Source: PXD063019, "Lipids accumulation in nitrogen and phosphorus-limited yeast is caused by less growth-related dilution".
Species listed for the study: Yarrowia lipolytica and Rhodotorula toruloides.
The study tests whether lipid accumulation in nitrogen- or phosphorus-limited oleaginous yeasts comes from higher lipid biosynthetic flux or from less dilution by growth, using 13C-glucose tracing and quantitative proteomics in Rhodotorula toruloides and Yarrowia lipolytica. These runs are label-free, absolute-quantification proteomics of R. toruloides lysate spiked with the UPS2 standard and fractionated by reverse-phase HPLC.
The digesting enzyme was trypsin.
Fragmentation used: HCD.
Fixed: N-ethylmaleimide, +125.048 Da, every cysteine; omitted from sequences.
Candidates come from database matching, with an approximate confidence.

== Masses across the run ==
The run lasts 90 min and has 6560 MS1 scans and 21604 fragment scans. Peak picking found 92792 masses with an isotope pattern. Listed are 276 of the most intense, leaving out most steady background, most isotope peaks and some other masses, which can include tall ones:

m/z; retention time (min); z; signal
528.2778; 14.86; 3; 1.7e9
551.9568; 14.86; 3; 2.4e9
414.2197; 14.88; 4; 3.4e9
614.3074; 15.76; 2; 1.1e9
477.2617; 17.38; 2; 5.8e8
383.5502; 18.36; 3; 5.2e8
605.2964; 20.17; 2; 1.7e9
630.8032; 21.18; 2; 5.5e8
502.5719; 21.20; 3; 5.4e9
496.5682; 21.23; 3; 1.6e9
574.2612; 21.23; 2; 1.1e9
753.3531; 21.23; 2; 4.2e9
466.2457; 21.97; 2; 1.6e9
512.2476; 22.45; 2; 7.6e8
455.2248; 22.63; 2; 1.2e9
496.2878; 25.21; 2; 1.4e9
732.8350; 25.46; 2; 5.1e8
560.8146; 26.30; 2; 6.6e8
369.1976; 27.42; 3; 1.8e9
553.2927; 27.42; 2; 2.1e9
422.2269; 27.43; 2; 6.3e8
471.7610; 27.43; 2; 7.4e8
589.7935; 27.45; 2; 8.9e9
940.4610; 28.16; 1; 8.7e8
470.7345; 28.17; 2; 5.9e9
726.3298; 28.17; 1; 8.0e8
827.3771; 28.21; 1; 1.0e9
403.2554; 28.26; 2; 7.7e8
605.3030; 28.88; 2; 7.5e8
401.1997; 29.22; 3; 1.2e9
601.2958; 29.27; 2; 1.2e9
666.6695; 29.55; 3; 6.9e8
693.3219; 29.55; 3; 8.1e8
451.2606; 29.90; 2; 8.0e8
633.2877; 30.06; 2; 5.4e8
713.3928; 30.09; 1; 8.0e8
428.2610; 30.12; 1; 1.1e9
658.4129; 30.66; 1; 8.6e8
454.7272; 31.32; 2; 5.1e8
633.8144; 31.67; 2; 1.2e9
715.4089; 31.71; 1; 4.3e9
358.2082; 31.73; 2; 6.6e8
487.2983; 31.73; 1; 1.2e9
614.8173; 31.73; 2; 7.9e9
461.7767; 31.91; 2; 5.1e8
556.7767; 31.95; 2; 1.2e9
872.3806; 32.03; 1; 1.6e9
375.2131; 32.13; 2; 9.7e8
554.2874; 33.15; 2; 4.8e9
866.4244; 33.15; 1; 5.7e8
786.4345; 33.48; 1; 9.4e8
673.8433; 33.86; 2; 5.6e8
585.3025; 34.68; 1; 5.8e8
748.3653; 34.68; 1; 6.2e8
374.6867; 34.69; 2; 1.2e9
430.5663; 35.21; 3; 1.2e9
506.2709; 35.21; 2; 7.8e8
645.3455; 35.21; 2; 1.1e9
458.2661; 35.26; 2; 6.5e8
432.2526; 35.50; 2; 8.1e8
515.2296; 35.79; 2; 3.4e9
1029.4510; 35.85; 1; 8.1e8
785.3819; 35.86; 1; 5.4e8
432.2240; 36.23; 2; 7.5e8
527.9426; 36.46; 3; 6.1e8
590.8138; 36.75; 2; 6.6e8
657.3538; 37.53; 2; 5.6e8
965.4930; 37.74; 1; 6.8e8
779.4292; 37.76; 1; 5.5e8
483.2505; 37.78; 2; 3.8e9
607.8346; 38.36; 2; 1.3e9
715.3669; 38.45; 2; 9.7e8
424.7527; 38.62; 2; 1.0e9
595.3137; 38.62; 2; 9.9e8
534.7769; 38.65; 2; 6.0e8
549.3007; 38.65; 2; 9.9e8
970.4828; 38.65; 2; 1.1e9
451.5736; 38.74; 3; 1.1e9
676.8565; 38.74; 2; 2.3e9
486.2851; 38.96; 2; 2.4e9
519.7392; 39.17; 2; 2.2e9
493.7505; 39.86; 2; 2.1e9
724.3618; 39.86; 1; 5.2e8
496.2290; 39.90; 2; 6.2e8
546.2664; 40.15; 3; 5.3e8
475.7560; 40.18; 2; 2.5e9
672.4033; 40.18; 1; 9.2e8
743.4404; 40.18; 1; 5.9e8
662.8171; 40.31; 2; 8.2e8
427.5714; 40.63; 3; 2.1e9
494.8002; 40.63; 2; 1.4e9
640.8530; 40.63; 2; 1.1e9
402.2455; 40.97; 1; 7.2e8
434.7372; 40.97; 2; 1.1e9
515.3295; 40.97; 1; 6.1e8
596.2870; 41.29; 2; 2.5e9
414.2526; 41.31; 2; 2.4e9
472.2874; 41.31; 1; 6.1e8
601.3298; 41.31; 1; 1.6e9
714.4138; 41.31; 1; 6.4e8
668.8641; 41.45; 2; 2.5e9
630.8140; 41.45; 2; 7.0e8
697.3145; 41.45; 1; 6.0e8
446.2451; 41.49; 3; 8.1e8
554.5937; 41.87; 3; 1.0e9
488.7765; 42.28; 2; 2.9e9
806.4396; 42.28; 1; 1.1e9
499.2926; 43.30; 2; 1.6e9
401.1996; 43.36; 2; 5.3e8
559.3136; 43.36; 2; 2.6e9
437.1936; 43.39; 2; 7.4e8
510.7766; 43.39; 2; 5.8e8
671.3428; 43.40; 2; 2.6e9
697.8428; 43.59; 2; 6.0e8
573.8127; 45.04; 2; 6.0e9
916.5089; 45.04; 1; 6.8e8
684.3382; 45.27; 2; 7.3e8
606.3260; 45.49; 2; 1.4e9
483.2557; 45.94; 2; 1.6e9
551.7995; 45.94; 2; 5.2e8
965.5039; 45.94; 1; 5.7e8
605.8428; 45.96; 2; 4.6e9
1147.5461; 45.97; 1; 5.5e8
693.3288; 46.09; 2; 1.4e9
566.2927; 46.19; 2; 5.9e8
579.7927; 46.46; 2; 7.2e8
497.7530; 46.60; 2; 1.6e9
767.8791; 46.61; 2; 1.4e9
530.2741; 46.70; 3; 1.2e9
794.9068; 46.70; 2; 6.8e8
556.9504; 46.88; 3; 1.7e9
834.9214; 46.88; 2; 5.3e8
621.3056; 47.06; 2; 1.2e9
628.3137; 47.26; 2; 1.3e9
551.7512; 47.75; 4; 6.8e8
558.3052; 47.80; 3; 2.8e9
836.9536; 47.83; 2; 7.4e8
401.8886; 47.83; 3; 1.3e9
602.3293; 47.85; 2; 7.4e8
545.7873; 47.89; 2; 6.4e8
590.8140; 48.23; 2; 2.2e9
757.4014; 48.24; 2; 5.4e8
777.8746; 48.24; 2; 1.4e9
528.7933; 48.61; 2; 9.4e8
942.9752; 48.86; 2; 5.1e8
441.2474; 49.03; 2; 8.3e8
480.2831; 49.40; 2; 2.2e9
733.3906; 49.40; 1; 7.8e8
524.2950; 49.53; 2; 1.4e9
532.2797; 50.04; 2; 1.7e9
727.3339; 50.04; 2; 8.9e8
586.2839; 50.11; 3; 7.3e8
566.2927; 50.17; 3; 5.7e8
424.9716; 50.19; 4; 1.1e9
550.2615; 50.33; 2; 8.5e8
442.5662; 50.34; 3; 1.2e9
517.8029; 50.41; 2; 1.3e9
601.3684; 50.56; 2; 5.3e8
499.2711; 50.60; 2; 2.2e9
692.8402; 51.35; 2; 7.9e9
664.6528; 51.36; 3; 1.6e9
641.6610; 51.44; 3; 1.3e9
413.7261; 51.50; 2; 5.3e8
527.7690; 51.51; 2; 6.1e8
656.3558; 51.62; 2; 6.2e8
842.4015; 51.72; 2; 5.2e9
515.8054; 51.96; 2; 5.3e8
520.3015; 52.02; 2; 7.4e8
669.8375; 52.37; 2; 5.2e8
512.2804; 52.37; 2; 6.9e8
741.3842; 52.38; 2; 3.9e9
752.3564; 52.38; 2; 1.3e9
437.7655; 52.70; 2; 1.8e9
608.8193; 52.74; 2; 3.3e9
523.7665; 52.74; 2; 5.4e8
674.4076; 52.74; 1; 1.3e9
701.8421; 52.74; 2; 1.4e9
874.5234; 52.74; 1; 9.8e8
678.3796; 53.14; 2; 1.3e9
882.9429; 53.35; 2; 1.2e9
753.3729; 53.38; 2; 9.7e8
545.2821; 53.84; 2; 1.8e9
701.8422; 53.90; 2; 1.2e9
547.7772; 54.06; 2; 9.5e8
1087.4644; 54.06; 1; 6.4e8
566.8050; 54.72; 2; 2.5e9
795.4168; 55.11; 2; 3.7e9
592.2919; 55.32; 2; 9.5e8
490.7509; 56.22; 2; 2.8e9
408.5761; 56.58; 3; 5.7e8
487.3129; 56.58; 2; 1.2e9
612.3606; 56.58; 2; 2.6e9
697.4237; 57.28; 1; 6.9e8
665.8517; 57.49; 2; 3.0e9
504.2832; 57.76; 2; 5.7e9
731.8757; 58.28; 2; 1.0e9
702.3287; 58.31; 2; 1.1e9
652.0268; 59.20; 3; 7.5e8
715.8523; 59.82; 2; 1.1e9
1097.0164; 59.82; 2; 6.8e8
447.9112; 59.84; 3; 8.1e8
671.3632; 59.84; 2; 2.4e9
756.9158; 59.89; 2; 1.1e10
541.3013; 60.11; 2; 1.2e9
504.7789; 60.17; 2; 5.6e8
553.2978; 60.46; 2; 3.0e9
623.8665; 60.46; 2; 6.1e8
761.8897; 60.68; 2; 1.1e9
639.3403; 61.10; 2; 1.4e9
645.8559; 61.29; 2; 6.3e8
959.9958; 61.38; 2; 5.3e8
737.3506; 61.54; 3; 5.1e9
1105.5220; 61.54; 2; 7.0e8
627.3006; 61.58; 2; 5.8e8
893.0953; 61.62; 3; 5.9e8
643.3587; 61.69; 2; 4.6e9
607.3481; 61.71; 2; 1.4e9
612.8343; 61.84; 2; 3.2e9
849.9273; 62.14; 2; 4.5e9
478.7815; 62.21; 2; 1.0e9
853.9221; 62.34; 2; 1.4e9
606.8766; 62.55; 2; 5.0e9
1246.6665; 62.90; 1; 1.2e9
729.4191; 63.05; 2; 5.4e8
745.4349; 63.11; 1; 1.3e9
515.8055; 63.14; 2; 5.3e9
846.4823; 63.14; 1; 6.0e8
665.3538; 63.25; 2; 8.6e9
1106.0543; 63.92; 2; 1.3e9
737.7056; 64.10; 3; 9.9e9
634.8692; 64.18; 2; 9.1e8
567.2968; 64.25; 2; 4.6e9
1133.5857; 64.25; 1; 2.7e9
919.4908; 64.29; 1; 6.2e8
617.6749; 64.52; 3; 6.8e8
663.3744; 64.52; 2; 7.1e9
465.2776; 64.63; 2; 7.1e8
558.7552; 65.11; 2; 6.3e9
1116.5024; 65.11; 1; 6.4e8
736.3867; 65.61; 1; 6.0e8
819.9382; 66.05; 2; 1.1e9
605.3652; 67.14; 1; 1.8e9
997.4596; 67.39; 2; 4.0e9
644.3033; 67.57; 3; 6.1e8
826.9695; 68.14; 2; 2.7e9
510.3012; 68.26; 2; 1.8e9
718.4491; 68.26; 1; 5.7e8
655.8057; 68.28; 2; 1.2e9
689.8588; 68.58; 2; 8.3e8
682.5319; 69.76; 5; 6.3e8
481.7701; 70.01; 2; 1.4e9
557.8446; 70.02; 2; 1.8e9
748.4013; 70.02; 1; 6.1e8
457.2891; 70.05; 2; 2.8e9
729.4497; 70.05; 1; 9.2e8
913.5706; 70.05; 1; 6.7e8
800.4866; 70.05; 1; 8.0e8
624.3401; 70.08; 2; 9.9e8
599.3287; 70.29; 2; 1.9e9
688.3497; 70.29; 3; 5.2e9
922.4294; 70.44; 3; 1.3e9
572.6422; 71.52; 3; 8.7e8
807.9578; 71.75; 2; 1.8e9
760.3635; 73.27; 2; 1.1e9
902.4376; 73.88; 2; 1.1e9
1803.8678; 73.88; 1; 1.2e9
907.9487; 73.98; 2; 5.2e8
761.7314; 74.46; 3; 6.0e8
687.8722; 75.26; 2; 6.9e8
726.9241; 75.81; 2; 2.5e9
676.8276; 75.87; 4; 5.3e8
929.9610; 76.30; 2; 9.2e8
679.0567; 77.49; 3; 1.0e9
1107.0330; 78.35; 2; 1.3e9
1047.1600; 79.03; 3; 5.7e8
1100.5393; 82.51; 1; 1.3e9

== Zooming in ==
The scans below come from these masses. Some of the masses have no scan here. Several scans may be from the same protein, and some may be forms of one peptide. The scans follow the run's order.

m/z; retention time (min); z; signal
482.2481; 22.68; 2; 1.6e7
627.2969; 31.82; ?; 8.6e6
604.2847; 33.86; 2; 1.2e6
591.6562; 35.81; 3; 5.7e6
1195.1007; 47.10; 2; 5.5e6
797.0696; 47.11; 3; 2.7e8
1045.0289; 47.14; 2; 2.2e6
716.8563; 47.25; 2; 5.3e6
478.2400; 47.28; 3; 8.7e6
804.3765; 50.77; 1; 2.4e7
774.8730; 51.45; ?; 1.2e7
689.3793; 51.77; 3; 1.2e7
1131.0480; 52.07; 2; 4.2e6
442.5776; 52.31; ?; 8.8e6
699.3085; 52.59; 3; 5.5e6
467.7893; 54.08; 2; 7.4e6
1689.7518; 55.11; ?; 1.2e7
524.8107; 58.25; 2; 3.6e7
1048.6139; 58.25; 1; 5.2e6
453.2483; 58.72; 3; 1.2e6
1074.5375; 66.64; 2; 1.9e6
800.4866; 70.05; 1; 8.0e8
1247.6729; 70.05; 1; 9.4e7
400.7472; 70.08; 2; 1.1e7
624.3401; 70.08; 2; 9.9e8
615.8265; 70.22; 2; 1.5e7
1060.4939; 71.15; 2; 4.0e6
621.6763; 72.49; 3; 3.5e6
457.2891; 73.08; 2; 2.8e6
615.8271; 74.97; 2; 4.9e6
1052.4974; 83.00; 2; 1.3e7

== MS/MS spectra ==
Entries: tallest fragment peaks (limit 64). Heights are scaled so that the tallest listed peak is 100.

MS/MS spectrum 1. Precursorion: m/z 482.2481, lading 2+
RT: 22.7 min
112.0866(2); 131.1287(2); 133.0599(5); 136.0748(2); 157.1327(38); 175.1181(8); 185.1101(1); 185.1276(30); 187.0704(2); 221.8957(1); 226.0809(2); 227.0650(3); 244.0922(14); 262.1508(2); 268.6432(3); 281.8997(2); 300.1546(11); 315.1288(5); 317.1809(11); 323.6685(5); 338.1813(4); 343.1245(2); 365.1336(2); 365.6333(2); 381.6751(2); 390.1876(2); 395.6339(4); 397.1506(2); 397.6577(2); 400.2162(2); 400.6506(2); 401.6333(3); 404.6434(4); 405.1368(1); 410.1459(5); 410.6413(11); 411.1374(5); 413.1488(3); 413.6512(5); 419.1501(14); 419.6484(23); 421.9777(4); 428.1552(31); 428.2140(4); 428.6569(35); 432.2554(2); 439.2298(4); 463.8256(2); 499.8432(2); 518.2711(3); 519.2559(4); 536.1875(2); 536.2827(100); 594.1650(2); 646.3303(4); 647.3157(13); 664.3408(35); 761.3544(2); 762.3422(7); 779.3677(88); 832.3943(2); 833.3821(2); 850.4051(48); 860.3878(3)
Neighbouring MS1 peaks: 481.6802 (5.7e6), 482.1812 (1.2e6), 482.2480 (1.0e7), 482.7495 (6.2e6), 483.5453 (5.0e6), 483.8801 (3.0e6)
Suggested sequence: LADQPTYR (prob. 0.99)
Source protein: RHTO0S06e00342g1_1 (RHTO0S_06e00342g, A0A061AUG7)
Annotated peaks:
175.1181: y1
338.1813: y2
439.2298: y3
536.2827: y4
268.6432: y4 2+
664.3408: y5
779.3677: y6
390.1876: y6 2+
850.4051: y7
185.1276: b2
300.1546: b3
428.2140: b4
518.2711: y4-H2O
519.2559: y4-NH3
646.3303: y5-H2O
647.3157: y5-NH3
323.6685: y5-H2O 2+
761.3544: y6-H2O
762.3422: y6-NH3
381.6751: y6-NH3 2+
832.3943: y7-H2O
833.3821: y7-NH3
157.1327: a2
400.2162: a4
187.0704: internal-AD
244.0922: internal-DQ
315.1288: internal-ADQ
112.0866: imm R-NH3
136.0748: imm Y

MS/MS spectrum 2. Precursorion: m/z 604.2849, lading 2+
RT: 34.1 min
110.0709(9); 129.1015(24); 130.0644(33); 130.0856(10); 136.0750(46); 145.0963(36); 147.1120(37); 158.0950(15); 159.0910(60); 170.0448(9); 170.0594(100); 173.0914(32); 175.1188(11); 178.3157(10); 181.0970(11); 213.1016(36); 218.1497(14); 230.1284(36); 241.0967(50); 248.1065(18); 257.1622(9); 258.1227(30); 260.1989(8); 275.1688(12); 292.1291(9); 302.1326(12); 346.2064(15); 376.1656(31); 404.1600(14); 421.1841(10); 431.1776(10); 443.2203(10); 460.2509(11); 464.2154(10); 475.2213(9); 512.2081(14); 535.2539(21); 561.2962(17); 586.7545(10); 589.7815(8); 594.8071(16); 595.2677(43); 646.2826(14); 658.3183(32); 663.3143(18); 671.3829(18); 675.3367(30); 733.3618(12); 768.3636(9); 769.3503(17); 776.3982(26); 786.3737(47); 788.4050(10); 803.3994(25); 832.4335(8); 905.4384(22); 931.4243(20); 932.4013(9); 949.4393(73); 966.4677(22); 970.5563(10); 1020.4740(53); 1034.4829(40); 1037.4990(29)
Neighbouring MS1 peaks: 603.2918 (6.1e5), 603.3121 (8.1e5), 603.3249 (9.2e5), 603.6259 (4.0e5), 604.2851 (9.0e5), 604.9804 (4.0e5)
Suggested sequence: TAEELQAMDAK via the M+1 peak (prob. 0.90)
Source protein: Acetyltransferase (FGENESH: predicted gene_10.114, A0A0K3CQF1)
Annotated peaks:
147.1120: y1
218.1497: y2
464.2154: y4
535.2539: y5
663.3143: y6
776.3982: y7
905.4384: y8
1034.4829: y9
173.0914: b2
302.1326: b3
431.1776: b4
129.1015: y1-H2O
130.0856: y1-NH3
646.2826: y6-NH3
145.0963: a2
595.2677: precursor-NH3 2+

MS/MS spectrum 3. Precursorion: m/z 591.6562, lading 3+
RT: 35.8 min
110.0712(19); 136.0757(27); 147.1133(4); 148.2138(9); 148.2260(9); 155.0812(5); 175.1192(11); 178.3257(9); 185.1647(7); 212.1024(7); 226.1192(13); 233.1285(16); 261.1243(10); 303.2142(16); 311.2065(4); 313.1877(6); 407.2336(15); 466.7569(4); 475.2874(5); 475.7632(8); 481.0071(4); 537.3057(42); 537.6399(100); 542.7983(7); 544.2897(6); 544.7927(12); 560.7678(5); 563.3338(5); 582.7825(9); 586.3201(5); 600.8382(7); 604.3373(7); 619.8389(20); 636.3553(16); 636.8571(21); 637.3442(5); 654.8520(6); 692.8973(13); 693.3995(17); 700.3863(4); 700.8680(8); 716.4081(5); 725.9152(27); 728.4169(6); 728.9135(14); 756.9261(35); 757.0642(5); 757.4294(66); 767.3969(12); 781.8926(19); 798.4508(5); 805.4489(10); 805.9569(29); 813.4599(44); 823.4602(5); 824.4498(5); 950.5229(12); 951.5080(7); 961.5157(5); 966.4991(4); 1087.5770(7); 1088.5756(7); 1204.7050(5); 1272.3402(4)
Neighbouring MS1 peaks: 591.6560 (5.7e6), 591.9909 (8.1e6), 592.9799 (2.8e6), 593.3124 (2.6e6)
Suggested sequence: unknown

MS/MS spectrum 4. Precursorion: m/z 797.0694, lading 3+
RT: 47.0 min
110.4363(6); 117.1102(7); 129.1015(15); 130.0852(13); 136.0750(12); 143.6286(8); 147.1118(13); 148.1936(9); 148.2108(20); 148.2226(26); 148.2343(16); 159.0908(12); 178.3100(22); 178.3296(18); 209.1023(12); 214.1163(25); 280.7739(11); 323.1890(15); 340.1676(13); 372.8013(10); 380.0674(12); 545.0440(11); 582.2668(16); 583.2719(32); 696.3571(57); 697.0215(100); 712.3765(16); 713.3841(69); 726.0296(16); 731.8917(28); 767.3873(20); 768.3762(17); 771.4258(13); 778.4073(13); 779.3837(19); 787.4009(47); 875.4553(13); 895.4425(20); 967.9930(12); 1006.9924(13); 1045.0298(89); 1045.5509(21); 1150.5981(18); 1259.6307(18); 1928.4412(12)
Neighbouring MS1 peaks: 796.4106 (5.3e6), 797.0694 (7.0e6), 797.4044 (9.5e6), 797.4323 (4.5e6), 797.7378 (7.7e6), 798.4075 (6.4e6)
Suggested sequence: AAASPGGQEQASALAALQAQQQHR (prob. 0.90)
Source protein: BY PROTMAP: gi|472585335|gb|EMS22889.1| CCR4-NOT transcription complex subunit 2 [Rhodosporidium toruloides NP11] gi|647399555|emb|CDR44413.1| RHTO0S09e03906g1_1 [Rhodosporidium toruloides] (FGENESH: predicted gene_11.184, A0A0K3CM99)
Annotated peaks:
696.3571: y5
767.3873: y6
895.4425: y7
1150.5981: y10
875.4553: y16 2+
967.9930: y18 2+
1045.0298: y20 2+
726.0296: y21 3+
214.1163: b3
340.1676: y5-NH3 2+

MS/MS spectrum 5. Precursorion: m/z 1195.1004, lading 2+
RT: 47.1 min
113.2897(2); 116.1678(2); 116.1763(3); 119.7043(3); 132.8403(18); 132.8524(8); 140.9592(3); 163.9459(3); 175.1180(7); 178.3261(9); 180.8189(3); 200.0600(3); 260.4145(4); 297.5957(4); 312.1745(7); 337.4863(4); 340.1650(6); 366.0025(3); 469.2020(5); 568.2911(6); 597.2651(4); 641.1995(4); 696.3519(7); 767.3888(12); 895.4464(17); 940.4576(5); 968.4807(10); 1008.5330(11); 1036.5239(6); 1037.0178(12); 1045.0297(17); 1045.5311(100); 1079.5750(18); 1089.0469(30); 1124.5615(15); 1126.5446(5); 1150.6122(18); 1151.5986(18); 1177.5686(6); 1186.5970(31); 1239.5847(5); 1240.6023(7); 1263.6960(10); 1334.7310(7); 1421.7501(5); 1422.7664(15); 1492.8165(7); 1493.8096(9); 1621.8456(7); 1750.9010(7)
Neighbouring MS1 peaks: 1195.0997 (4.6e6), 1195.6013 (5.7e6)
The same neutral mass as scan 4, in a different charge state and at about the same time. Recurring here: that scan's y5, y6, y7, y10 and y20 2+.
Suggested sequence: AAASPGGQEQASALAALQAQQQHR (prob. 0.99)
Source protein: BY PROTMAP: gi|472585335|gb|EMS22889.1| CCR4-NOT transcription complex subunit 2 [Rhodosporidium toruloides NP11] gi|647399555|emb|CDR44413.1| RHTO0S09e03906g1_1 [Rhodosporidium toruloides] (FGENESH: predicted gene_11.184, A0A0K3CM99)
Annotated peaks:
175.1180: y1
312.1745: y2
568.2911: y4
696.3519: y5
767.3888: y6
895.4464: y7
1008.5330: y8
1079.5750: y9
1150.6122: y10
1263.6960: y11
1334.7310: y12
1421.7501: y13
1492.8165: y14
1045.0297: y20 2+
1239.5847: b14
1036.5239: y20-NH3 2+
1186.5970: precursor-NH3 2+
469.2020: internal-PGGQE
597.2651: internal-PGGQEQ
1037.0178: y20-NH3 2+ iso1
1493.8096: y14 iso1

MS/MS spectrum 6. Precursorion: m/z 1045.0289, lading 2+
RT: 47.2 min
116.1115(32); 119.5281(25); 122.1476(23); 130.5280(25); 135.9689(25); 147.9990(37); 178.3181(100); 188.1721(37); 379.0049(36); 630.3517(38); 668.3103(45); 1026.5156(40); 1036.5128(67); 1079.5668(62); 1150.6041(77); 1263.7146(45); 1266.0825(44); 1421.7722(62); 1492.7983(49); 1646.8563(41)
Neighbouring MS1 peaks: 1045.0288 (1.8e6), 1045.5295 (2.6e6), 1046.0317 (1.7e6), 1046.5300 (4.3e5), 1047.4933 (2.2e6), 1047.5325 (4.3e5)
Relative to scan 5, this peptide measures about 300.14 Da lighter. Recurring here: scan 5's y9, y10, y11, y13 and y14.
Suggested sequence: PGGQEQASALAALQAQQQHR (prob. 0.90)
Source protein: BY PROTMAP: gi|472585335|gb|EMS22889.1| CCR4-NOT transcription complex subunit 2 [Rhodosporidium toruloides NP11] gi|647399555|emb|CDR44413.1| RHTO0S09e03906g1_1 [Rhodosporidium toruloides] (FGENESH: predicted gene_11.184, A0A0K3CM99)
Annotated peaks:
1079.5668: y9
1150.6041: y10
1263.7146: y11
1421.7722: y13
1492.7983: y14
668.3103: b7
1036.5128: precursor-NH3 2+

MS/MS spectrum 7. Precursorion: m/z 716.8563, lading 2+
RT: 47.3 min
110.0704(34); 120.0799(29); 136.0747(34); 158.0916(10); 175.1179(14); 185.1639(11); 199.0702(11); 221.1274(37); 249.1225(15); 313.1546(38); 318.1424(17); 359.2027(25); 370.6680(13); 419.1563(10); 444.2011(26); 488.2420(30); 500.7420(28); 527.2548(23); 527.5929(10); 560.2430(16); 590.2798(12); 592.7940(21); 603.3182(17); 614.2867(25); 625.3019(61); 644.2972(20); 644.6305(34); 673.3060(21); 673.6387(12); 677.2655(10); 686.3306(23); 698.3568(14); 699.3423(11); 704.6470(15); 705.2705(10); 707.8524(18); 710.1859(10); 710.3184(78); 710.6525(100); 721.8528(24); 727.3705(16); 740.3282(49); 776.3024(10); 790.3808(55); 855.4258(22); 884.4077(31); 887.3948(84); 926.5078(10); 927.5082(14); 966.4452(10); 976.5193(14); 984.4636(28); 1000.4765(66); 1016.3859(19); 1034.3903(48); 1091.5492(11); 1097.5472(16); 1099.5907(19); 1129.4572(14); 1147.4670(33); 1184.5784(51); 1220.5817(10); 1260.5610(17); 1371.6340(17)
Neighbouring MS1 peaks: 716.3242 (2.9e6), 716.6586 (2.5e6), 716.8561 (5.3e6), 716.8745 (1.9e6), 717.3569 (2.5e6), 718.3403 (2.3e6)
Suggested sequence: TFSLEQISEHNK (prob. 0.99)
Source protein: Acyl-CoA dehydrogenase (FGENESH: predicted gene_8.485, A0A0K3CGH7)
Annotated peaks:
527.2548: y4
614.2867: y5
727.3705: y6
855.4258: y7
984.4636: y8
1097.5472: y9
1184.5784: y10
592.7940: y10 2+
249.1225: b2
966.4452: y8-H2O
318.1424: b3-H2O
221.1274: a2
707.8524: precursor-H2O 2+
110.0704: imm H
120.0799: imm F

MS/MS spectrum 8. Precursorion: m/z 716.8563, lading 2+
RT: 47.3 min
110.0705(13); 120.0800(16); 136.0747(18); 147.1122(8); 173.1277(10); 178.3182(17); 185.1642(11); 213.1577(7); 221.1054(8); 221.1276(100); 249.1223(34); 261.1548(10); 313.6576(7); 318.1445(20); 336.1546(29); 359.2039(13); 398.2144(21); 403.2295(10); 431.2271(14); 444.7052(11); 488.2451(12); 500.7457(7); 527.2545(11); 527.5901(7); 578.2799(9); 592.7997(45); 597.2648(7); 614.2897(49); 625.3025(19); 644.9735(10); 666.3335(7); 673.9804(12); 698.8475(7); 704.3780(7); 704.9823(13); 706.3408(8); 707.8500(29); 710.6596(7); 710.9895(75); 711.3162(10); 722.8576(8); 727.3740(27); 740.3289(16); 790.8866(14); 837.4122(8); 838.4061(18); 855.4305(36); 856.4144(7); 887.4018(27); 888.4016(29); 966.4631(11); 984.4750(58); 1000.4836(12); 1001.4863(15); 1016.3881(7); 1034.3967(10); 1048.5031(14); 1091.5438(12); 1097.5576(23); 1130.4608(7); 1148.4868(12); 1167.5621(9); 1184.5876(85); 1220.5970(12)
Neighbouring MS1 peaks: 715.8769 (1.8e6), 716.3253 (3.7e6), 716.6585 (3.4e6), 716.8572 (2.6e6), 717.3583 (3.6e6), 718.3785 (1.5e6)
The same precursor as scan 7 and at about the same time. Shared peaks include that scan's y4, y5, y6, y7, y8, y9, y10 and y10 2+.
Suggested sequence: TFSLEQISEHNK (prob. 0.99)
Source protein: Acyl-CoA dehydrogenase (FGENESH: predicted gene_8.485, A0A0K3CGH7)
Annotated peaks:
147.1122: y1
261.1548: y2
398.2144: y3
527.2545: y4
614.2897: y5
727.3740: y6
855.4305: y7
984.4750: y8
1097.5576: y9
1184.5876: y10
592.7997: y10 2+
666.3335: y11 2+
249.1223: b2
336.1546: b3
578.2799: b5
706.3408: b6
597.2648: y5-NH3
837.4122: y7-H2O
838.4061: y7-NH3
966.4631: y8-H2O
1167.5621: y10-NH3
318.1445: b3-H2O
431.2271: b4-H2O
221.1276: a2
707.8500: precursor-H2O 2+
110.0705: imm H
120.0800: imm F

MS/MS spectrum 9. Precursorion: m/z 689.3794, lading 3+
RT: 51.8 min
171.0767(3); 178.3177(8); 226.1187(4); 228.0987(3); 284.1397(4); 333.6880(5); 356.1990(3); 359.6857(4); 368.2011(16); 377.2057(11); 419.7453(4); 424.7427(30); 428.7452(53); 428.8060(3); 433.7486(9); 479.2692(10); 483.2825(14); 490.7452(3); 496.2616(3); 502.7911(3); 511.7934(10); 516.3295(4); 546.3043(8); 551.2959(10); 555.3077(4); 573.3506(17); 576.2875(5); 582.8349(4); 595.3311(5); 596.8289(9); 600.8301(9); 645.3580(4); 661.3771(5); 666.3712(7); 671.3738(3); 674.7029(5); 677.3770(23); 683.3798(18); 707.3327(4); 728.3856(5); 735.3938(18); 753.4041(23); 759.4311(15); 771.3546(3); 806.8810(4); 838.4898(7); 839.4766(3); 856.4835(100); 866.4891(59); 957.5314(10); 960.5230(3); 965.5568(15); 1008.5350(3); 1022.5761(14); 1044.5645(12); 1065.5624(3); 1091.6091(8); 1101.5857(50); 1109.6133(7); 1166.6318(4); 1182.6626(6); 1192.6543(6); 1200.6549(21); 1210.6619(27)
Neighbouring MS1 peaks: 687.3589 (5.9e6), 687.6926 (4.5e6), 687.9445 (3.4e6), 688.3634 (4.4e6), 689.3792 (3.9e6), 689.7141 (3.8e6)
Suggested sequence: RGLGPNASLVGSTPWGGGVRK (prob. 0.99)
Source protein: Extracellular metalloproteinase (FGENESH: predicted gene_2.342, A0A0K3C9K7)
Annotated peaks:
516.3295: y5
573.3506: y6
759.4311: y7
856.4835: y8
428.7452: y8 2+
957.5314: y9
479.2692: y9 2+
1044.5645: y10
1101.5857: y11
551.2959: y11 2+
1200.6549: y12
600.8301: y12 2+
595.3311: b6
666.3712: b7
333.6880: b7 2+
753.4041: b8
377.2057: b8 2+
866.4891: b9
433.7486: b9 2+
965.5568: b10
483.2825: b10 2+
1022.5761: b11
511.7934: b11 2+
1109.6133: b12
555.3077: b12 2+
1210.6619: b13
960.5230: b20 2+
735.3938: b8-H2O
368.2011: b8-H2O 2+
424.7427: b9-H2O 2+
502.7911: b11-H2O 2+
1091.6091: b12-H2O
546.3043: b12-H2O 2+
1192.6543: b13-H2O
596.8289: b13-H2O 2+
645.3580: b14-H2O 2+
838.4898: a9
1182.6626: a13
683.3798: precursor-H2O 3+
284.1397: internal-PW

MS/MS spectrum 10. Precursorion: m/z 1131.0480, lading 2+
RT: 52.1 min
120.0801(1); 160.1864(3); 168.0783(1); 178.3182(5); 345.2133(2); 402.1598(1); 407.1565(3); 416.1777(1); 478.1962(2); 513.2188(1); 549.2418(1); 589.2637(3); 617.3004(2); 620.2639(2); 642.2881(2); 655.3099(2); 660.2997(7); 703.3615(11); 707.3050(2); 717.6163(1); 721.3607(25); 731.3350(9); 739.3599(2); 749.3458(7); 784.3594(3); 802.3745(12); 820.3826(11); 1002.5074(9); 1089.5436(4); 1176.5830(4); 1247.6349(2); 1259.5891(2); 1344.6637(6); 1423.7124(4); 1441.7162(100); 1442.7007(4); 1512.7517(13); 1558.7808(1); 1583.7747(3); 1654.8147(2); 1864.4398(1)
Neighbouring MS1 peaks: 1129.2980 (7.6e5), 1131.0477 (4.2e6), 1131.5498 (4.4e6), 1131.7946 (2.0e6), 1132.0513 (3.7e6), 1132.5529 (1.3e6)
Suggested sequence: SLFGSDAAAPPASSPTTPSSSPTK (prob. 0.90)
Source protein: GRF-type domain-containing protein (AAT19DRAFT_13988, A0A2T0AAH9)
Annotated peaks:
345.2133: y3
703.3615: y7
1002.5074: y10
1089.5436: y11
1176.5830: y12
1344.6637: y14
1441.7162: y15
721.3607: y15 2+
1512.7517: y16
1654.8147: y18
749.3458: b8
820.3826: b9
1259.5891: b14
1423.7124: y15-H2O
589.2637: b6-H2O
660.2997: b7-H2O
731.3350: b8-H2O
802.3745: b9-H2O
407.1565: internal-FGSD
120.0801: imm F

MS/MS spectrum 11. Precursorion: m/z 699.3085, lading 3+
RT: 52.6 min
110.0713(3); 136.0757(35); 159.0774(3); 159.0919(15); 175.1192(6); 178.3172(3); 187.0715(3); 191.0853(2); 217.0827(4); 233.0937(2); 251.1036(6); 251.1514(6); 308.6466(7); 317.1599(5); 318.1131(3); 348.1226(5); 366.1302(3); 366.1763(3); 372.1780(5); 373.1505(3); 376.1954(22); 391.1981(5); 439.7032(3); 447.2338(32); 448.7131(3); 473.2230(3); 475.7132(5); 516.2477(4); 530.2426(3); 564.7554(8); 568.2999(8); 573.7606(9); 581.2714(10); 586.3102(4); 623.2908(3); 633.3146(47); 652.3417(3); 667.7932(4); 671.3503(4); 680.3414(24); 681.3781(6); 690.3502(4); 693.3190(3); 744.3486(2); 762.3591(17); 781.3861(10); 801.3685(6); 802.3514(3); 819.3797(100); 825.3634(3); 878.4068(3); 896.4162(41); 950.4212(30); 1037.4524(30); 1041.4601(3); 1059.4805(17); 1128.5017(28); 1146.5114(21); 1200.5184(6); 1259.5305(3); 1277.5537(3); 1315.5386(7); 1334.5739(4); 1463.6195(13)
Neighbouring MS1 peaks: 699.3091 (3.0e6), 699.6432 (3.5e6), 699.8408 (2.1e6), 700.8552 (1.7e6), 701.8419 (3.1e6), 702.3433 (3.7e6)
Suggested sequence: LHDTNVTDYSMGEWASNR (prob. 0.99)
Source protein: Extracellular metalloproteinase (FGENESH: predicted gene_2.342, A0A0K3C9K7)
Annotated peaks:
175.1192: y1
376.1954: y3
447.2338: y4
633.3146: y5
317.1599: y5 2+
762.3591: y6
819.3797: y7
950.4212: y8
475.7132: y8 2+
1037.4524: y9
1200.5184: y10
1315.5386: y11
251.1514: b2
366.1763: b3
581.2714: b5
680.3414: b6
781.3861: b7
391.1981: b7 2+
896.4162: b8
448.7131: b8 2+
1059.4805: b9
530.2426: b9 2+
1146.5114: b10
573.7606: b10 2+
1277.5537: b11
1334.5739: b12
667.7932: b12 2+
1463.6195: b13
308.6466: y5-NH3 2+
744.3486: y6-H2O
801.3685: y7-H2O
802.3514: y7-NH3
878.4068: b8-H2O
439.7032: b8-H2O 2+
1041.4601: b9-H2O
1128.5017: b10-H2O
564.7554: b10-H2O 2+
652.3417: a6
159.0774: internal-AS
187.0715: internal-GE
217.0827: internal-DT
233.0937: internal-YS-H2O
251.1036: internal-YS
318.1131: internal-MGE
348.1226: internal-DYS-H2O
366.1302: internal-DYS
373.1505: internal-GEW
110.0713: imm H
136.0757: imm Y
159.0919: imm W

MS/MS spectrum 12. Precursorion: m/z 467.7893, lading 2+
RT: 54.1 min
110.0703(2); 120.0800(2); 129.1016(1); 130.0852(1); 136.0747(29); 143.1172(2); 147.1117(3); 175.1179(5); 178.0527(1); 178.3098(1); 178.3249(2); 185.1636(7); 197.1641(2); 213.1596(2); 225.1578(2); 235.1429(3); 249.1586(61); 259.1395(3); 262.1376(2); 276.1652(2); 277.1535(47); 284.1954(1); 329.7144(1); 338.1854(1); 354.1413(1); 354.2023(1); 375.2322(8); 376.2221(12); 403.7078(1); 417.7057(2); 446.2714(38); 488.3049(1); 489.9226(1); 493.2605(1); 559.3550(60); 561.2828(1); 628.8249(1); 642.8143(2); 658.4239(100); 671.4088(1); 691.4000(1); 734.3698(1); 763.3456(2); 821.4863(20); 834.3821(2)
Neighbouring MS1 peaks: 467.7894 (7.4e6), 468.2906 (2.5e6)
Suggested sequence: LYVIAVTR (prob. 0.99)
Source protein: 60S ribosomal protein l23 (FGENESH: predicted gene_9.274, A0A061AUT5)
Annotated peaks:
175.1179: y1
276.1652: y2
375.2322: y3
446.2714: y4
559.3550: y5
658.4239: y6
329.7144: y6 2+
821.4863: y7
277.1535: b2
376.2221: b3
259.1395: b2-H2O
249.1586: a2
185.1636: internal-VI-CO
213.1596: internal-VI
284.1954: internal-VIA
136.0747: imm Y

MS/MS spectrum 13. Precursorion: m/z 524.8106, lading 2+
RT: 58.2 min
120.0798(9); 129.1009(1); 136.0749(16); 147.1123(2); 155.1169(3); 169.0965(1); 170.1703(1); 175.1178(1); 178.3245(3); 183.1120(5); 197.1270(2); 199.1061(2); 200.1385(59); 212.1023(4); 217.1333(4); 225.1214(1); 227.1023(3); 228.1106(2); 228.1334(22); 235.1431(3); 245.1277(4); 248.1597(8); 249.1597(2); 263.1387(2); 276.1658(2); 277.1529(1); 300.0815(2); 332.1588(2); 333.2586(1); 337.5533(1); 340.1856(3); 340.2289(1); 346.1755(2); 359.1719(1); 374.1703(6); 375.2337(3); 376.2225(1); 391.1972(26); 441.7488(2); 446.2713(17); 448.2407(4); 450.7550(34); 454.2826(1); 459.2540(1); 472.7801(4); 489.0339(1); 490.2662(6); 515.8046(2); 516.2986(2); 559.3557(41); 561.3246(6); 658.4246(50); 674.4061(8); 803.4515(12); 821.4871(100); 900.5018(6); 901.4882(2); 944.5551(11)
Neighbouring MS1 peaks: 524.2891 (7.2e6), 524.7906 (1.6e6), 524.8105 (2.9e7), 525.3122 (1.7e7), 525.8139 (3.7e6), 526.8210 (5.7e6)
Against scan 12, the neutral mass is about 114.04 Da heavier. The peaks in common include scan 12's y1, y2, y3, y4, y5, y6 and y7. Moved by the same mass: scan 12's b2 to 391.1972 (b3 here), b3 to 490.2662 (b4 here).
Suggested sequence: NLYVIAVTR (prob. 0.99)
Source protein: 60S ribosomal protein l23 (FGENESH: predicted gene_9.274, A0A061AUT5)
Annotated peaks:
175.1178: y1
276.1658: y2
375.2337: y3
446.2713: y4
559.3557: y5
658.4246: y6
821.4871: y7
228.1334: b2
391.1972: b3
490.2662: b4
374.1703: b3-NH3
200.1385: a2
515.8046: precursor-H2O 2+
516.2986: precursor-NH3 2+
235.1431: internal-YV-CO
249.1597: internal-LY-CO
263.1387: internal-YV
277.1529: internal-LY
376.2225: internal-LYV
136.0749: imm Y
Probably mixed in: FPELIAETK, 2+, precursor 524.29. Ions: y1 147.1123, b2 245.1277, y2 248.1597, y4 448.2407, y5 561.3246, y6 674.4061, y7 803.4515, y8 900.5018

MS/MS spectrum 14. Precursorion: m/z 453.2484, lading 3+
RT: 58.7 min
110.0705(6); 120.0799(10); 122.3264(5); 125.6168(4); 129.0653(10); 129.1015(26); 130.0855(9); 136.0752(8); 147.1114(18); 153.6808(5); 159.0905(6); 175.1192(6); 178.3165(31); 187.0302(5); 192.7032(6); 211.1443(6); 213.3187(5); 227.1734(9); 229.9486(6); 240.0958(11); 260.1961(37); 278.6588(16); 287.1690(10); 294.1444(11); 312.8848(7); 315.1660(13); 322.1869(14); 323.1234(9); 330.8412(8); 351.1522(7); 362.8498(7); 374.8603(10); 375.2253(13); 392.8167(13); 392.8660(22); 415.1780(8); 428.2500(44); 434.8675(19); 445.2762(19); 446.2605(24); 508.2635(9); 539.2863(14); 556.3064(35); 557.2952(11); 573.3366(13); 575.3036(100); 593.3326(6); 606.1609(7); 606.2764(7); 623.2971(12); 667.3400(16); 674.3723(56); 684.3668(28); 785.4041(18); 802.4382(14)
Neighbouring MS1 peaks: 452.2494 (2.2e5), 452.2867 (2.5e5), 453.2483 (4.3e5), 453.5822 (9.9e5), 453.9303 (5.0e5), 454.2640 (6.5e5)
Suggested sequence: KN[Deamidated]ALQQVEADLK (prob. 0.98)
Source protein: ATP synthase subunit 5, mitochondrial (RHTO0S_06e10308g, A0A061AY40)
Annotated peaks:
147.1114: y1
260.1961: y2
375.2253: y3
446.2605: y4
575.3036: y5
674.3723: y6
802.4382: y7
315.1660: b3
428.2500: b4
556.3064: b5
278.6588: b5 2+
684.3668: b6
129.1015: y1-H2O
130.0855: y1-NH3
557.2952: y5-H2O
785.4041: y7-NH3
539.2863: b5-NH3
667.3400: b6-NH3
287.1690: a3

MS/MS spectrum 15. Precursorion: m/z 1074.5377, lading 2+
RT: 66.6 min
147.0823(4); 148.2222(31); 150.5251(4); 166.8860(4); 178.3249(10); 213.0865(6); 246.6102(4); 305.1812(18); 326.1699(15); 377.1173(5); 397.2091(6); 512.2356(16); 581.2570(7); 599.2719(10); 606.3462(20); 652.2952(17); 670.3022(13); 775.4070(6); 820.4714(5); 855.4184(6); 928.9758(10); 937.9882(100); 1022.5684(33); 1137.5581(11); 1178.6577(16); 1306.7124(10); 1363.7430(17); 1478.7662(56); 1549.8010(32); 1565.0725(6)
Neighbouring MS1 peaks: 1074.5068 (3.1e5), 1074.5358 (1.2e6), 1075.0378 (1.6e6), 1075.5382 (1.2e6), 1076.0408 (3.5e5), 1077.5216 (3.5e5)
Suggested sequence: DGTPDLAN[Deamidated]GQGVTTTITTVTGK (prob. 0.90)
Source protein: SMC hinge domain-containing protein (FGENESH: predicted gene_18.27, A0A0K3CSK1)
Annotated peaks:
305.1812: y3
606.3462: y6
820.4714: y8
1022.5684: y10
1178.6577: y12
1306.7124: y13
1363.7430: y14
1478.7662: y15
1549.8010: y16
775.4070: y16 2+
937.9882: y19 2+
599.2719: b6
670.3022: b7
928.9758: y19-H2O 2+
581.2570: b6-H2O
652.2952: b7-H2O
213.0865: internal-PD
326.1699: internal-PDL
397.2091: internal-PDLA
512.2356: internal-PDLAN[Deamidated]

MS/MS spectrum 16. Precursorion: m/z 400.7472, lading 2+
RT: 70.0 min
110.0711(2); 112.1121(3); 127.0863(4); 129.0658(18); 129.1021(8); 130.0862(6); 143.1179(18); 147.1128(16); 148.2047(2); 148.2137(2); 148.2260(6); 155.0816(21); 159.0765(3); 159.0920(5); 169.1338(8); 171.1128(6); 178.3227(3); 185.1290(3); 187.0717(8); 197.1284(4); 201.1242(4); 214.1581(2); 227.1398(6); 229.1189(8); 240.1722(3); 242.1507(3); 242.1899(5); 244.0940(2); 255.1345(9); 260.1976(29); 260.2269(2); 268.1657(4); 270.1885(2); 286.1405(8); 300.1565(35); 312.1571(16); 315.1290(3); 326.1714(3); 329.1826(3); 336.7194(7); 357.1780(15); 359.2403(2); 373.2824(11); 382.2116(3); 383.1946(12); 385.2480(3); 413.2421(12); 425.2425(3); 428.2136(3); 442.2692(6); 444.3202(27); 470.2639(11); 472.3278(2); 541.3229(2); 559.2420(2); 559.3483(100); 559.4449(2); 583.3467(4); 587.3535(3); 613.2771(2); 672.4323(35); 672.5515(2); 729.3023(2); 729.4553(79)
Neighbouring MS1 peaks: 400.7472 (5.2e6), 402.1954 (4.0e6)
Suggested sequence: AGIDALLK (prob. 0.99)
Source protein: ATP synthase subunit 5, mitochondrial (RHTO0S_06e10308g, A0A061AY40)
Annotated peaks:
147.1128: y1
260.1976: y2
373.2824: y3
444.3202: y4
559.3483: y5
672.4323: y6
336.7194: y6 2+
729.4553: y7
129.0658: b2
242.1507: b3
357.1780: b4
428.2136: b5
129.1021: y1-H2O
130.0862: y1-NH3
214.1581: a3
329.1826: a4
143.1179: internal-GI-CO
159.0765: internal-DA-CO
171.1128: internal-GI
185.1290: internal-AL
187.0717: internal-DA
201.1242: internal-ID-CO
229.1189: internal-ID
286.1405: internal-GID
300.1565: internal-IDA
413.2421: internal-IDAL

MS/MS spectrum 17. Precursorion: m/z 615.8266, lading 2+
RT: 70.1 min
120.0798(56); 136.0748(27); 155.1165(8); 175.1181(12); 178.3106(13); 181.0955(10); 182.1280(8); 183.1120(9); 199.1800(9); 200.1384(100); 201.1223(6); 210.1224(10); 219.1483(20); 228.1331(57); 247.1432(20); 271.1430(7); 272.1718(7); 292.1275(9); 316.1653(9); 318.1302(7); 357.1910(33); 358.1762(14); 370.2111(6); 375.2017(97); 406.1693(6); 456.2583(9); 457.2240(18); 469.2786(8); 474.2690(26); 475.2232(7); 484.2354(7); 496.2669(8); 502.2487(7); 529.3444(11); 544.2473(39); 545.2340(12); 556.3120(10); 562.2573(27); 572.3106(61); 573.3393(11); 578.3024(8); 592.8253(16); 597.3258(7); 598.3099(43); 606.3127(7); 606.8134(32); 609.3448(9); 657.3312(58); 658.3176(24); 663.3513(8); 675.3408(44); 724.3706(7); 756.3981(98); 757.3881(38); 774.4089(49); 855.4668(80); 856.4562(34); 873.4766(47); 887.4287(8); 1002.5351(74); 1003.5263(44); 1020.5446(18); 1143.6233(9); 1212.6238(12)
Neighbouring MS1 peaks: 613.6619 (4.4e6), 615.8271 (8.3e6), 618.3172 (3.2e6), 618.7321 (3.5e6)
Suggested sequence: no peptide assigned

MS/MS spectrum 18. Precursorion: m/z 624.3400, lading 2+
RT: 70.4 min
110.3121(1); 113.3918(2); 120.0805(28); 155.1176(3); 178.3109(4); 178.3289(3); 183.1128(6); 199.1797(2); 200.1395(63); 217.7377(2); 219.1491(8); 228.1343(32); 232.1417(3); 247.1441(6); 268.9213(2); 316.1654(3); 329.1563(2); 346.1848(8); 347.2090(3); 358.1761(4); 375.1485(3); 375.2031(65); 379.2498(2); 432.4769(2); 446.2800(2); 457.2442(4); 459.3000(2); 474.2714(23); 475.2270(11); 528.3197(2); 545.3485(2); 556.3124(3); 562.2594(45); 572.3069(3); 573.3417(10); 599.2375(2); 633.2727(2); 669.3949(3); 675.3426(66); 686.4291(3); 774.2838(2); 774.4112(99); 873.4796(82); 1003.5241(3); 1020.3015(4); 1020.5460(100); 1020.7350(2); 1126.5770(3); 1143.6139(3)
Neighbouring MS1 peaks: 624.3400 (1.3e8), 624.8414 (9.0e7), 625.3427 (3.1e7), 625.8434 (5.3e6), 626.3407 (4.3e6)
Suggested sequence: NLFVVLSENGR (prob. 0.99)
Source protein: ATP synthase subunit 5, mitochondrial (RHTO0S_06e10308g, A0A061AY40)
Annotated peaks:
232.1417: y2
346.1848: y3
475.2270: y4
562.2594: y5
675.3426: y6
774.4112: y7
873.4796: y8
1020.5460: y9
228.1343: b2
375.2031: b3
474.2714: b4
573.3417: b5
686.4291: b6
329.1563: y3-NH3
1003.5241: y9-NH3
358.1761: b3-NH3
457.2442: b4-NH3
556.3124: b5-NH3
669.3949: b6-NH3
200.1395: a2
347.2090: a3
446.2800: a4
545.3485: a5
219.1491: internal-FV-CO
247.1441: internal-FV
459.3000: internal-LFVV
120.0805: imm F

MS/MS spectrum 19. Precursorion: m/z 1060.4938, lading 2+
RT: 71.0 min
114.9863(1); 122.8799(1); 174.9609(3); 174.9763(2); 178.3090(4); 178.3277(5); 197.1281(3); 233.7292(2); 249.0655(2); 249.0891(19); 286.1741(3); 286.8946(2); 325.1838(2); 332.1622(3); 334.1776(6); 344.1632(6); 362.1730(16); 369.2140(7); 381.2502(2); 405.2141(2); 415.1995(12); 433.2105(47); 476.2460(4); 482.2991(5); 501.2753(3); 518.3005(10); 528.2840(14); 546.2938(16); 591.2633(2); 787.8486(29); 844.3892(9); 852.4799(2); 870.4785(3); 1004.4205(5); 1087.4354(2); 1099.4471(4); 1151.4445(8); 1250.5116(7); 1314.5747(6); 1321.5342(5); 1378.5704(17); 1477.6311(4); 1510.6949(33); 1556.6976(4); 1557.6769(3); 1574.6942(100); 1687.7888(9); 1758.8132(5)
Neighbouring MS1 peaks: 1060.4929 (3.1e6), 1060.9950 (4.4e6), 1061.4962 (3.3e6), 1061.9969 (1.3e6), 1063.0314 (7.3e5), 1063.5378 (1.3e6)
Suggested sequence: M[Oxidation]TLALPVGAVM[Oxidation]NCADNSGAK (prob. 0.99)
Source protein: 60S ribosomal protein l23 (FGENESH: predicted gene_9.274, A0A061AUT5)
Annotated peaks:
476.2460: y5
591.2633: y6
1004.4205: y9
1151.4445: y10
1250.5116: y11
1321.5342: y12
1378.5704: y13
1477.6311: y14
1574.6942: y15
787.8486: y15 2+
1687.7888: y16
844.3892: y16 2+
249.0891: b2
362.1730: b3
433.2105: b4
546.2938: b5
870.4785: b9
1314.5747: y13-CH4SO
1510.6949: y15-CH4SO
1556.6976: y15-H2O
1557.6769: y15-NH3
344.1632: b3-H2O
369.2140: b4-CH4SO
415.1995: b4-H2O
482.2991: b5-CH4SO
528.2840: b5-H2O
334.1776: a3
405.2141: a4
518.3005: a5
197.1281: internal-PV
286.1741: internal-TLA
325.1838: internal-PVGA
381.2502: internal-ALPV

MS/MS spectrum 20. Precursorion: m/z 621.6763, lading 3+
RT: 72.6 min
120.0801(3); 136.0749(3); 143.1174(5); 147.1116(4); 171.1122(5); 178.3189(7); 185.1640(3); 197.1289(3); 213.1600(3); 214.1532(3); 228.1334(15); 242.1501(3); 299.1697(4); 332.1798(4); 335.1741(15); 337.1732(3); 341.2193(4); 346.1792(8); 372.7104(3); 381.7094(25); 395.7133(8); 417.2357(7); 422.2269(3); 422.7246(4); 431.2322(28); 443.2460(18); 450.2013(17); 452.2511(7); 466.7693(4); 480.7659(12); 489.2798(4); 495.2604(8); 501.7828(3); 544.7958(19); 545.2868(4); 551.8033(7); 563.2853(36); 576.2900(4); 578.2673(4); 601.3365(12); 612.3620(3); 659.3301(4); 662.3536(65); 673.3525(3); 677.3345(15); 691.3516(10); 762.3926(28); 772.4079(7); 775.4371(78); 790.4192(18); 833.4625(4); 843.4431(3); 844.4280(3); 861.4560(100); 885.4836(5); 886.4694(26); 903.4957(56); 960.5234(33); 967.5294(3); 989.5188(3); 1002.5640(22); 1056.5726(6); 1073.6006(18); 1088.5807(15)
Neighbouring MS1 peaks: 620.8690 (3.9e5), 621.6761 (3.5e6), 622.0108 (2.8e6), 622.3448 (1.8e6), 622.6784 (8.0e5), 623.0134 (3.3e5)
Suggested sequence: VPAHGNTLAVQLVIDGMK (prob. 0.99)
Source protein: Extracellular metalloproteinase (FGENESH: predicted gene_2.342, A0A0K3C9K7)
Annotated peaks:
147.1116: y1
335.1741: y3
450.2013: y4
563.2853: y5
662.3536: y6
775.4371: y7
903.4957: y8
452.2511: y8 2+
1002.5640: y9
501.7828: y9 2+
1073.6006: y10
197.1289: b2
576.2900: b6
677.3345: b7
790.4192: b8
395.7133: b8 2+
861.4560: b9
431.2322: b9 2+
960.5234: b10
480.7659: b10 2+
1088.5807: b11
544.7958: b11 2+
601.3365: b12 2+
885.4836: y8-H2O
886.4694: y8-NH3
443.2460: y8-H2O 2+
1056.5726: y10-NH3
659.3301: b7-H2O
772.4079: b8-H2O
843.4431: b9-H2O
844.4280: b9-NH3
422.2269: b9-H2O 2+
833.4625: a9
143.1174: internal-AV-CO
171.1122: internal-AV
185.1640: internal-LV-CO
213.1600: internal-LV
214.1532: internal-QL-CO
228.1334: internal-VQ
242.1501: internal-QL
299.1697: internal-AVQ
341.2193: internal-VQL
578.2673: internal-PAHGNT

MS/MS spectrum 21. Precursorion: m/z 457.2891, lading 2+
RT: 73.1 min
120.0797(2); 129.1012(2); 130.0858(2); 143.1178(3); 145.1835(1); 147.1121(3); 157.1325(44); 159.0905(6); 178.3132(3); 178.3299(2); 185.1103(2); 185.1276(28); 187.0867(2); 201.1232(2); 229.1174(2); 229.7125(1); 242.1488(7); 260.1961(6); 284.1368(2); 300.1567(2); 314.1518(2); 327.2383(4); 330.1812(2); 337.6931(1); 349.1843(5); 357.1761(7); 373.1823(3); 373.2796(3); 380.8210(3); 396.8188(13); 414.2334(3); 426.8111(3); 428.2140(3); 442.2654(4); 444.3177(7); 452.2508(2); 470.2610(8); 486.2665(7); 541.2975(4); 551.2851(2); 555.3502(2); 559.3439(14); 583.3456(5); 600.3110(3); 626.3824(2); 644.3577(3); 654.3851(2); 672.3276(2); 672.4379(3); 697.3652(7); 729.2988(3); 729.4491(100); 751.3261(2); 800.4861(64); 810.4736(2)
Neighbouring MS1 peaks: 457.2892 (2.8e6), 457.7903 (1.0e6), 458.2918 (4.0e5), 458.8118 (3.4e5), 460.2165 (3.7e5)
Relative to scan 16, the neutral mass is about 113.08 Da heavier. Recurring here: that scan's y1, y2, y3, y4, y5 and y7. Shifted by that mass: that scan's b2 to 242.1488 (b3 here), b4 to 470.2610 (b5 here), b5 to 541.2975 (b6 here).
Suggested sequence: LAGIDALLK (prob. 0.99)
Source protein: ATP synthase subunit 5, mitochondrial (RHTO0S_06e10308g, A0A061AY40)
Annotated peaks:
147.1121: y1
260.1961: y2
373.2796: y3
444.3177: y4
559.3439: y5
729.4491: y7
800.4861: y8
185.1276: b2
242.1488: b3
470.2610: b5
541.2975: b6
654.3851: b7
129.1012: y1-H2O
130.0858: y1-NH3
452.2508: b5-H2O
157.1325: a2
442.2654: a5
626.3824: a7
201.1232: internal-ID-CO
229.1174: internal-ID
300.1567: internal-IDA
357.1761: internal-AGID

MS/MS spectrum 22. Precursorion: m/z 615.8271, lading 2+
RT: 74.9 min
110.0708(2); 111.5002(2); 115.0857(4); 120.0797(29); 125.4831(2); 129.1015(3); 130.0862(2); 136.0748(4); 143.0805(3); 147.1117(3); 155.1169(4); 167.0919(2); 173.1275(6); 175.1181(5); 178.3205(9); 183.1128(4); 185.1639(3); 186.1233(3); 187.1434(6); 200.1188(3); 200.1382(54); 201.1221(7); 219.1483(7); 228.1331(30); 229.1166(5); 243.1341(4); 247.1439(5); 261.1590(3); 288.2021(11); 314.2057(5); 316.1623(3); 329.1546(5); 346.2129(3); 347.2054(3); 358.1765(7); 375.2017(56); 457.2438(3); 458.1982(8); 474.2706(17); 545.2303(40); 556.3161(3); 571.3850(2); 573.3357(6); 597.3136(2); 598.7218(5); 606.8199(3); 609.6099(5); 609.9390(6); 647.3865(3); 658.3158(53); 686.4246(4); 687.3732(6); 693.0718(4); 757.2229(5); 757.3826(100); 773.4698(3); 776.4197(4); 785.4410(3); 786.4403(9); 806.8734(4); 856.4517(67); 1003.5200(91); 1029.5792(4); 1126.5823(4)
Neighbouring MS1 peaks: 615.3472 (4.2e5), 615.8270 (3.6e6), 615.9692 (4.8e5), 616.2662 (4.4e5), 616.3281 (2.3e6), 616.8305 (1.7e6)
Against scan 18, the neutral mass is about 17.03 Da lighter. The peaks in common include that scan's b2, b3, b4, b5 and b6. Moved by the same mass: scan 18's y3 to 329.1546, y4 to 458.1982, y5 to 545.2303, y6 to 658.3158, y7 to 757.3826.
Suggested sequence: NLFVVLSEN[Ammonia-loss]GR (prob. 0.70)
Source protein: ATP synthase subunit 5, mitochondrial (RHTO0S_06e10308g, A0A061AY40), if the peptide is right
Annotated peaks:
175.1181: y1
329.1546: y3
458.1982: y4
545.2303: y5
658.3158: y6
757.3826: y7
856.4517: y8
1003.5200: y9
228.1331: b2
375.2017: b3
474.2706: b4
573.3357: b5
686.4246: b6
358.1765: b3-NH3
457.2438: b4-NH3
556.3161: b5-NH3
200.1382: a2
347.2054: a3
606.8199: precursor-H2O 2+
173.1275: internal-LS-CO
183.1128: internal-LS-H2O
201.1221: internal-LS
219.1483: internal-FV-CO
247.1439: internal-FV
261.1590: internal-LF
346.2129: internal-FVV
120.0797: imm F

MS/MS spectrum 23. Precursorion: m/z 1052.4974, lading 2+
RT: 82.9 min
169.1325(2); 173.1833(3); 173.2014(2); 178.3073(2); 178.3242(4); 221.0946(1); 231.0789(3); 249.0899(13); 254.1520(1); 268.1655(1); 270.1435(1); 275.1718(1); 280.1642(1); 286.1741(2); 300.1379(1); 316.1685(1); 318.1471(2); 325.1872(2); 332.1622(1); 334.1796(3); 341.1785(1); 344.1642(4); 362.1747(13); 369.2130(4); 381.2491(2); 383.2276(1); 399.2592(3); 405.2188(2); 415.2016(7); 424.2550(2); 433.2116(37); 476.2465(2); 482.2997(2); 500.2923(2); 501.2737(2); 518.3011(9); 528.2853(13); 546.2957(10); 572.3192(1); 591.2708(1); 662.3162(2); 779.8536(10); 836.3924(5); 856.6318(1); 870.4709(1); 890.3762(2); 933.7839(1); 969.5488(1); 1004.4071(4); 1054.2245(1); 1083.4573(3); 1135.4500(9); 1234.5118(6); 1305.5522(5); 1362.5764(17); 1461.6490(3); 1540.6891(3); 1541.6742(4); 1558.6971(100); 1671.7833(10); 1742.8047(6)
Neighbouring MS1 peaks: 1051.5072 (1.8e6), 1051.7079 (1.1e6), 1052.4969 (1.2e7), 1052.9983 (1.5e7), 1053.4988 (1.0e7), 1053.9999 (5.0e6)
Relative to scan 19, the neutral mass is about 15.99 Da lighter. Shared peaks include that scan's b2, b3, b4, b5, b9, y5, y6 and y9. Shifted by that mass: that scan's y10 to 1135.4500, y11 to 1234.5118, y12 to 1305.5522, y13 to 1362.5764, y14 to 1461.6490.
Suggested sequence: M[Oxidation]TLALPVGAVMNCADNSGAK (prob. 0.99)
Source protein: 60S ribosomal protein l23 (FGENESH: predicted gene_9.274, A0A061AUT5)
Annotated peaks:
275.1718: y3
476.2465: y5
591.2708: y6
662.3162: y7
890.3762: y8
1004.4071: y9
1135.4500: y10
1234.5118: y11
1305.5522: y12
1362.5764: y13
1461.6490: y14
1558.6971: y15
779.8536: y15 2+
1671.7833: y16
836.3924: y16 2+
249.0899: b2
362.1747: b3
433.2116: b4
546.2957: b5
870.4709: b9
969.5488: b10
1742.8047: b16
1540.6891: y15-H2O
1541.6742: y15-NH3
231.0789: b2-H2O
344.1642: b3-H2O
369.2130: b4-CH4SO
415.2016: b4-H2O
482.2997: b5-CH4SO
528.2853: b5-H2O
221.0946: a2
334.1796: a3
405.2188: a4
518.3011: a5
254.1520: internal-PVG
268.1655: internal-TLA-H2O
286.1741: internal-TLA
325.1872: internal-PVGA
381.2491: internal-ALPV
399.2592: internal-TLAL
424.2550: internal-PVGAV

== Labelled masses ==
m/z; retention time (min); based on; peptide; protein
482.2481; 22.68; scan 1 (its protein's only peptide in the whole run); LADQPTYR; RHTO0S06e00342g1_1 (A0A061AUG7) (rests on one peptide)
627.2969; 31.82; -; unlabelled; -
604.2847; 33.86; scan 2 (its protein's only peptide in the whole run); TAEELQAMDAK via the M+1 peak; Acetyltransferase (A0A0K3CQF1) (rests on one peptide)
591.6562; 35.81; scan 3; unlabelled; -
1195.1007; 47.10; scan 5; AAASPGGQEQASALAALQAQQQHR; BY PROTMAP: gi|472585335|gb|EMS22889.1| CCR4-NOT transcription complex subunit 2 [Rhodosporidium toruloides NP11] gi|647399555|emb|CDR44413.1| RHTO0S09e03906g1_1 [Rhodosporidium toruloides] (A0A0K3CM99)
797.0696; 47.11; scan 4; AAASPGGQEQASALAALQAQQQHR; BY PROTMAP: gi|472585335|gb|EMS22889.1| CCR4-NOT transcription complex subunit 2 [Rhodosporidium toruloides NP11] gi|647399555|emb|CDR44413.1| RHTO0S09e03906g1_1 [Rhodosporidium toruloides] (A0A0K3CM99)
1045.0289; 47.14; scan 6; PGGQEQASALAALQAQQQHR; BY PROTMAP: gi|472585335|gb|EMS22889.1| CCR4-NOT transcription complex subunit 2 [Rhodosporidium toruloides NP11] gi|647399555|emb|CDR44413.1| RHTO0S09e03906g1_1 [Rhodosporidium toruloides] (A0A0K3CM99)
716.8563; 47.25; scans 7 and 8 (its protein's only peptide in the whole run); TFSLEQISEHNK; Acyl-CoA dehydrogenase (A0A0K3CGH7) (rests on one peptide)
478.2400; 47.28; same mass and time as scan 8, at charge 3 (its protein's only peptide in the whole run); TFSLEQISEHNK; Acyl-CoA dehydrogenase (A0A0K3CGH7) (rests on one peptide)
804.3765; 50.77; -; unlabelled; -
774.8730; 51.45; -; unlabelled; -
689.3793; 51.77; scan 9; RGLGPNASLVGSTPWGGGVRK; Extracellular metalloproteinase (A0A0K3C9K7)
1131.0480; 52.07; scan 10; SLFGSDAAAPPASSPTTPSSSPTK; GRF-type domain-containing protein (A0A2T0AAH9)
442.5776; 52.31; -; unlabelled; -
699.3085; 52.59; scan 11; LHDTNVTDYSMGEWASNR; Extracellular metalloproteinase (A0A0K3C9K7)
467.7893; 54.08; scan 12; LYVIAVTR; 60S ribosomal protein l23 (A0A061AUT5)
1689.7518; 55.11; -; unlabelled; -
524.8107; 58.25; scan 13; NLYVIAVTR; 60S ribosomal protein l23 (A0A061AUT5)
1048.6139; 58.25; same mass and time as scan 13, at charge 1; NLYVIAVTR; 60S ribosomal protein l23 (A0A061AUT5)
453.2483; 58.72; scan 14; KN[Deamidated]ALQQVEADLK; ATP synthase subunit 5, mitochondrial (A0A061AY40)
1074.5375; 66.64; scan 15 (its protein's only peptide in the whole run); DGTPDLAN[Deamidated]GQGVTTTITTVTGK; SMC hinge domain-containing protein (A0A0K3CSK1) (rests on one peptide)
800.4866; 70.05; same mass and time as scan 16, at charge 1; AGIDALLK; ATP synthase subunit 5, mitochondrial (A0A061AY40)
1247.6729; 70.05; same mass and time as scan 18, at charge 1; NLFVVLSENGR; ATP synthase subunit 5, mitochondrial (A0A061AY40)
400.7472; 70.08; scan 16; AGIDALLK; ATP synthase subunit 5, mitochondrial (A0A061AY40)
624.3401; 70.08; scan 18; NLFVVLSENGR; ATP synthase subunit 5, mitochondrial (A0A061AY40)
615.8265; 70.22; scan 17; unlabelled; -
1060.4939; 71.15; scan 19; M[Oxidation]TLALPVGAVM[Oxidation]NCADNSGAK; 60S ribosomal protein l23 (A0A061AUT5)
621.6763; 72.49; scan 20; VPAHGNTLAVQLVIDGMK; Extracellular metalloproteinase (A0A0K3C9K7)
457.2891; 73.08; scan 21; LAGIDALLK; ATP synthase subunit 5, mitochondrial (A0A061AY40)
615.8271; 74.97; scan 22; NLFVVLSEN[Ammonia-loss]GR (uncertain); ATP synthase subunit 5, mitochondrial (A0A061AY40), if the peptide is right
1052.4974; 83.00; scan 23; M[Oxidation]TLALPVGAVMNCADNSGAK; 60S ribosomal protein l23 (A0A061AUT5)

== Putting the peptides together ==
- Scans 4, 5 and 6: 2 peptides of BY PROTMAP: gi|472585335|gb|EMS22889.1| CCR4-NOT transcription complex subunit 2 [Rhodosporidium toruloides NP11] gi|647399555|emb|CDR44413.1| RHTO0S09e03906g1_1 [Rhodosporidium toruloides] (FGENESH: predicted gene_11.184, A0A0K3CM99). These scans cover residues 194-217 of its 515 residues.
- Scans 9, 11 and 20: 3 peptides of Extracellular metalloproteinase (FGENESH: predicted gene_2.342, A0A0K3C9K7). These scans cover residues 663-680, 765-782 and 820-840 of its 873 residues.
- Scans 12, 13, 19 and 23: 3 peptides of 60S ribosomal protein l23 (FGENESH: predicted gene_9.274, A0A061AUT5). These scans cover residues 17-45 of its 141 residues.
- Scans 14, 16, 18 and 21: 4 peptides of ATP synthase subunit 5, mitochondrial (RHTO0S_06e10308g, A0A061AY40). These scans cover residues 45-56, 83-91 and 104-114 of its 212 residues. Scan 22 may belong here too.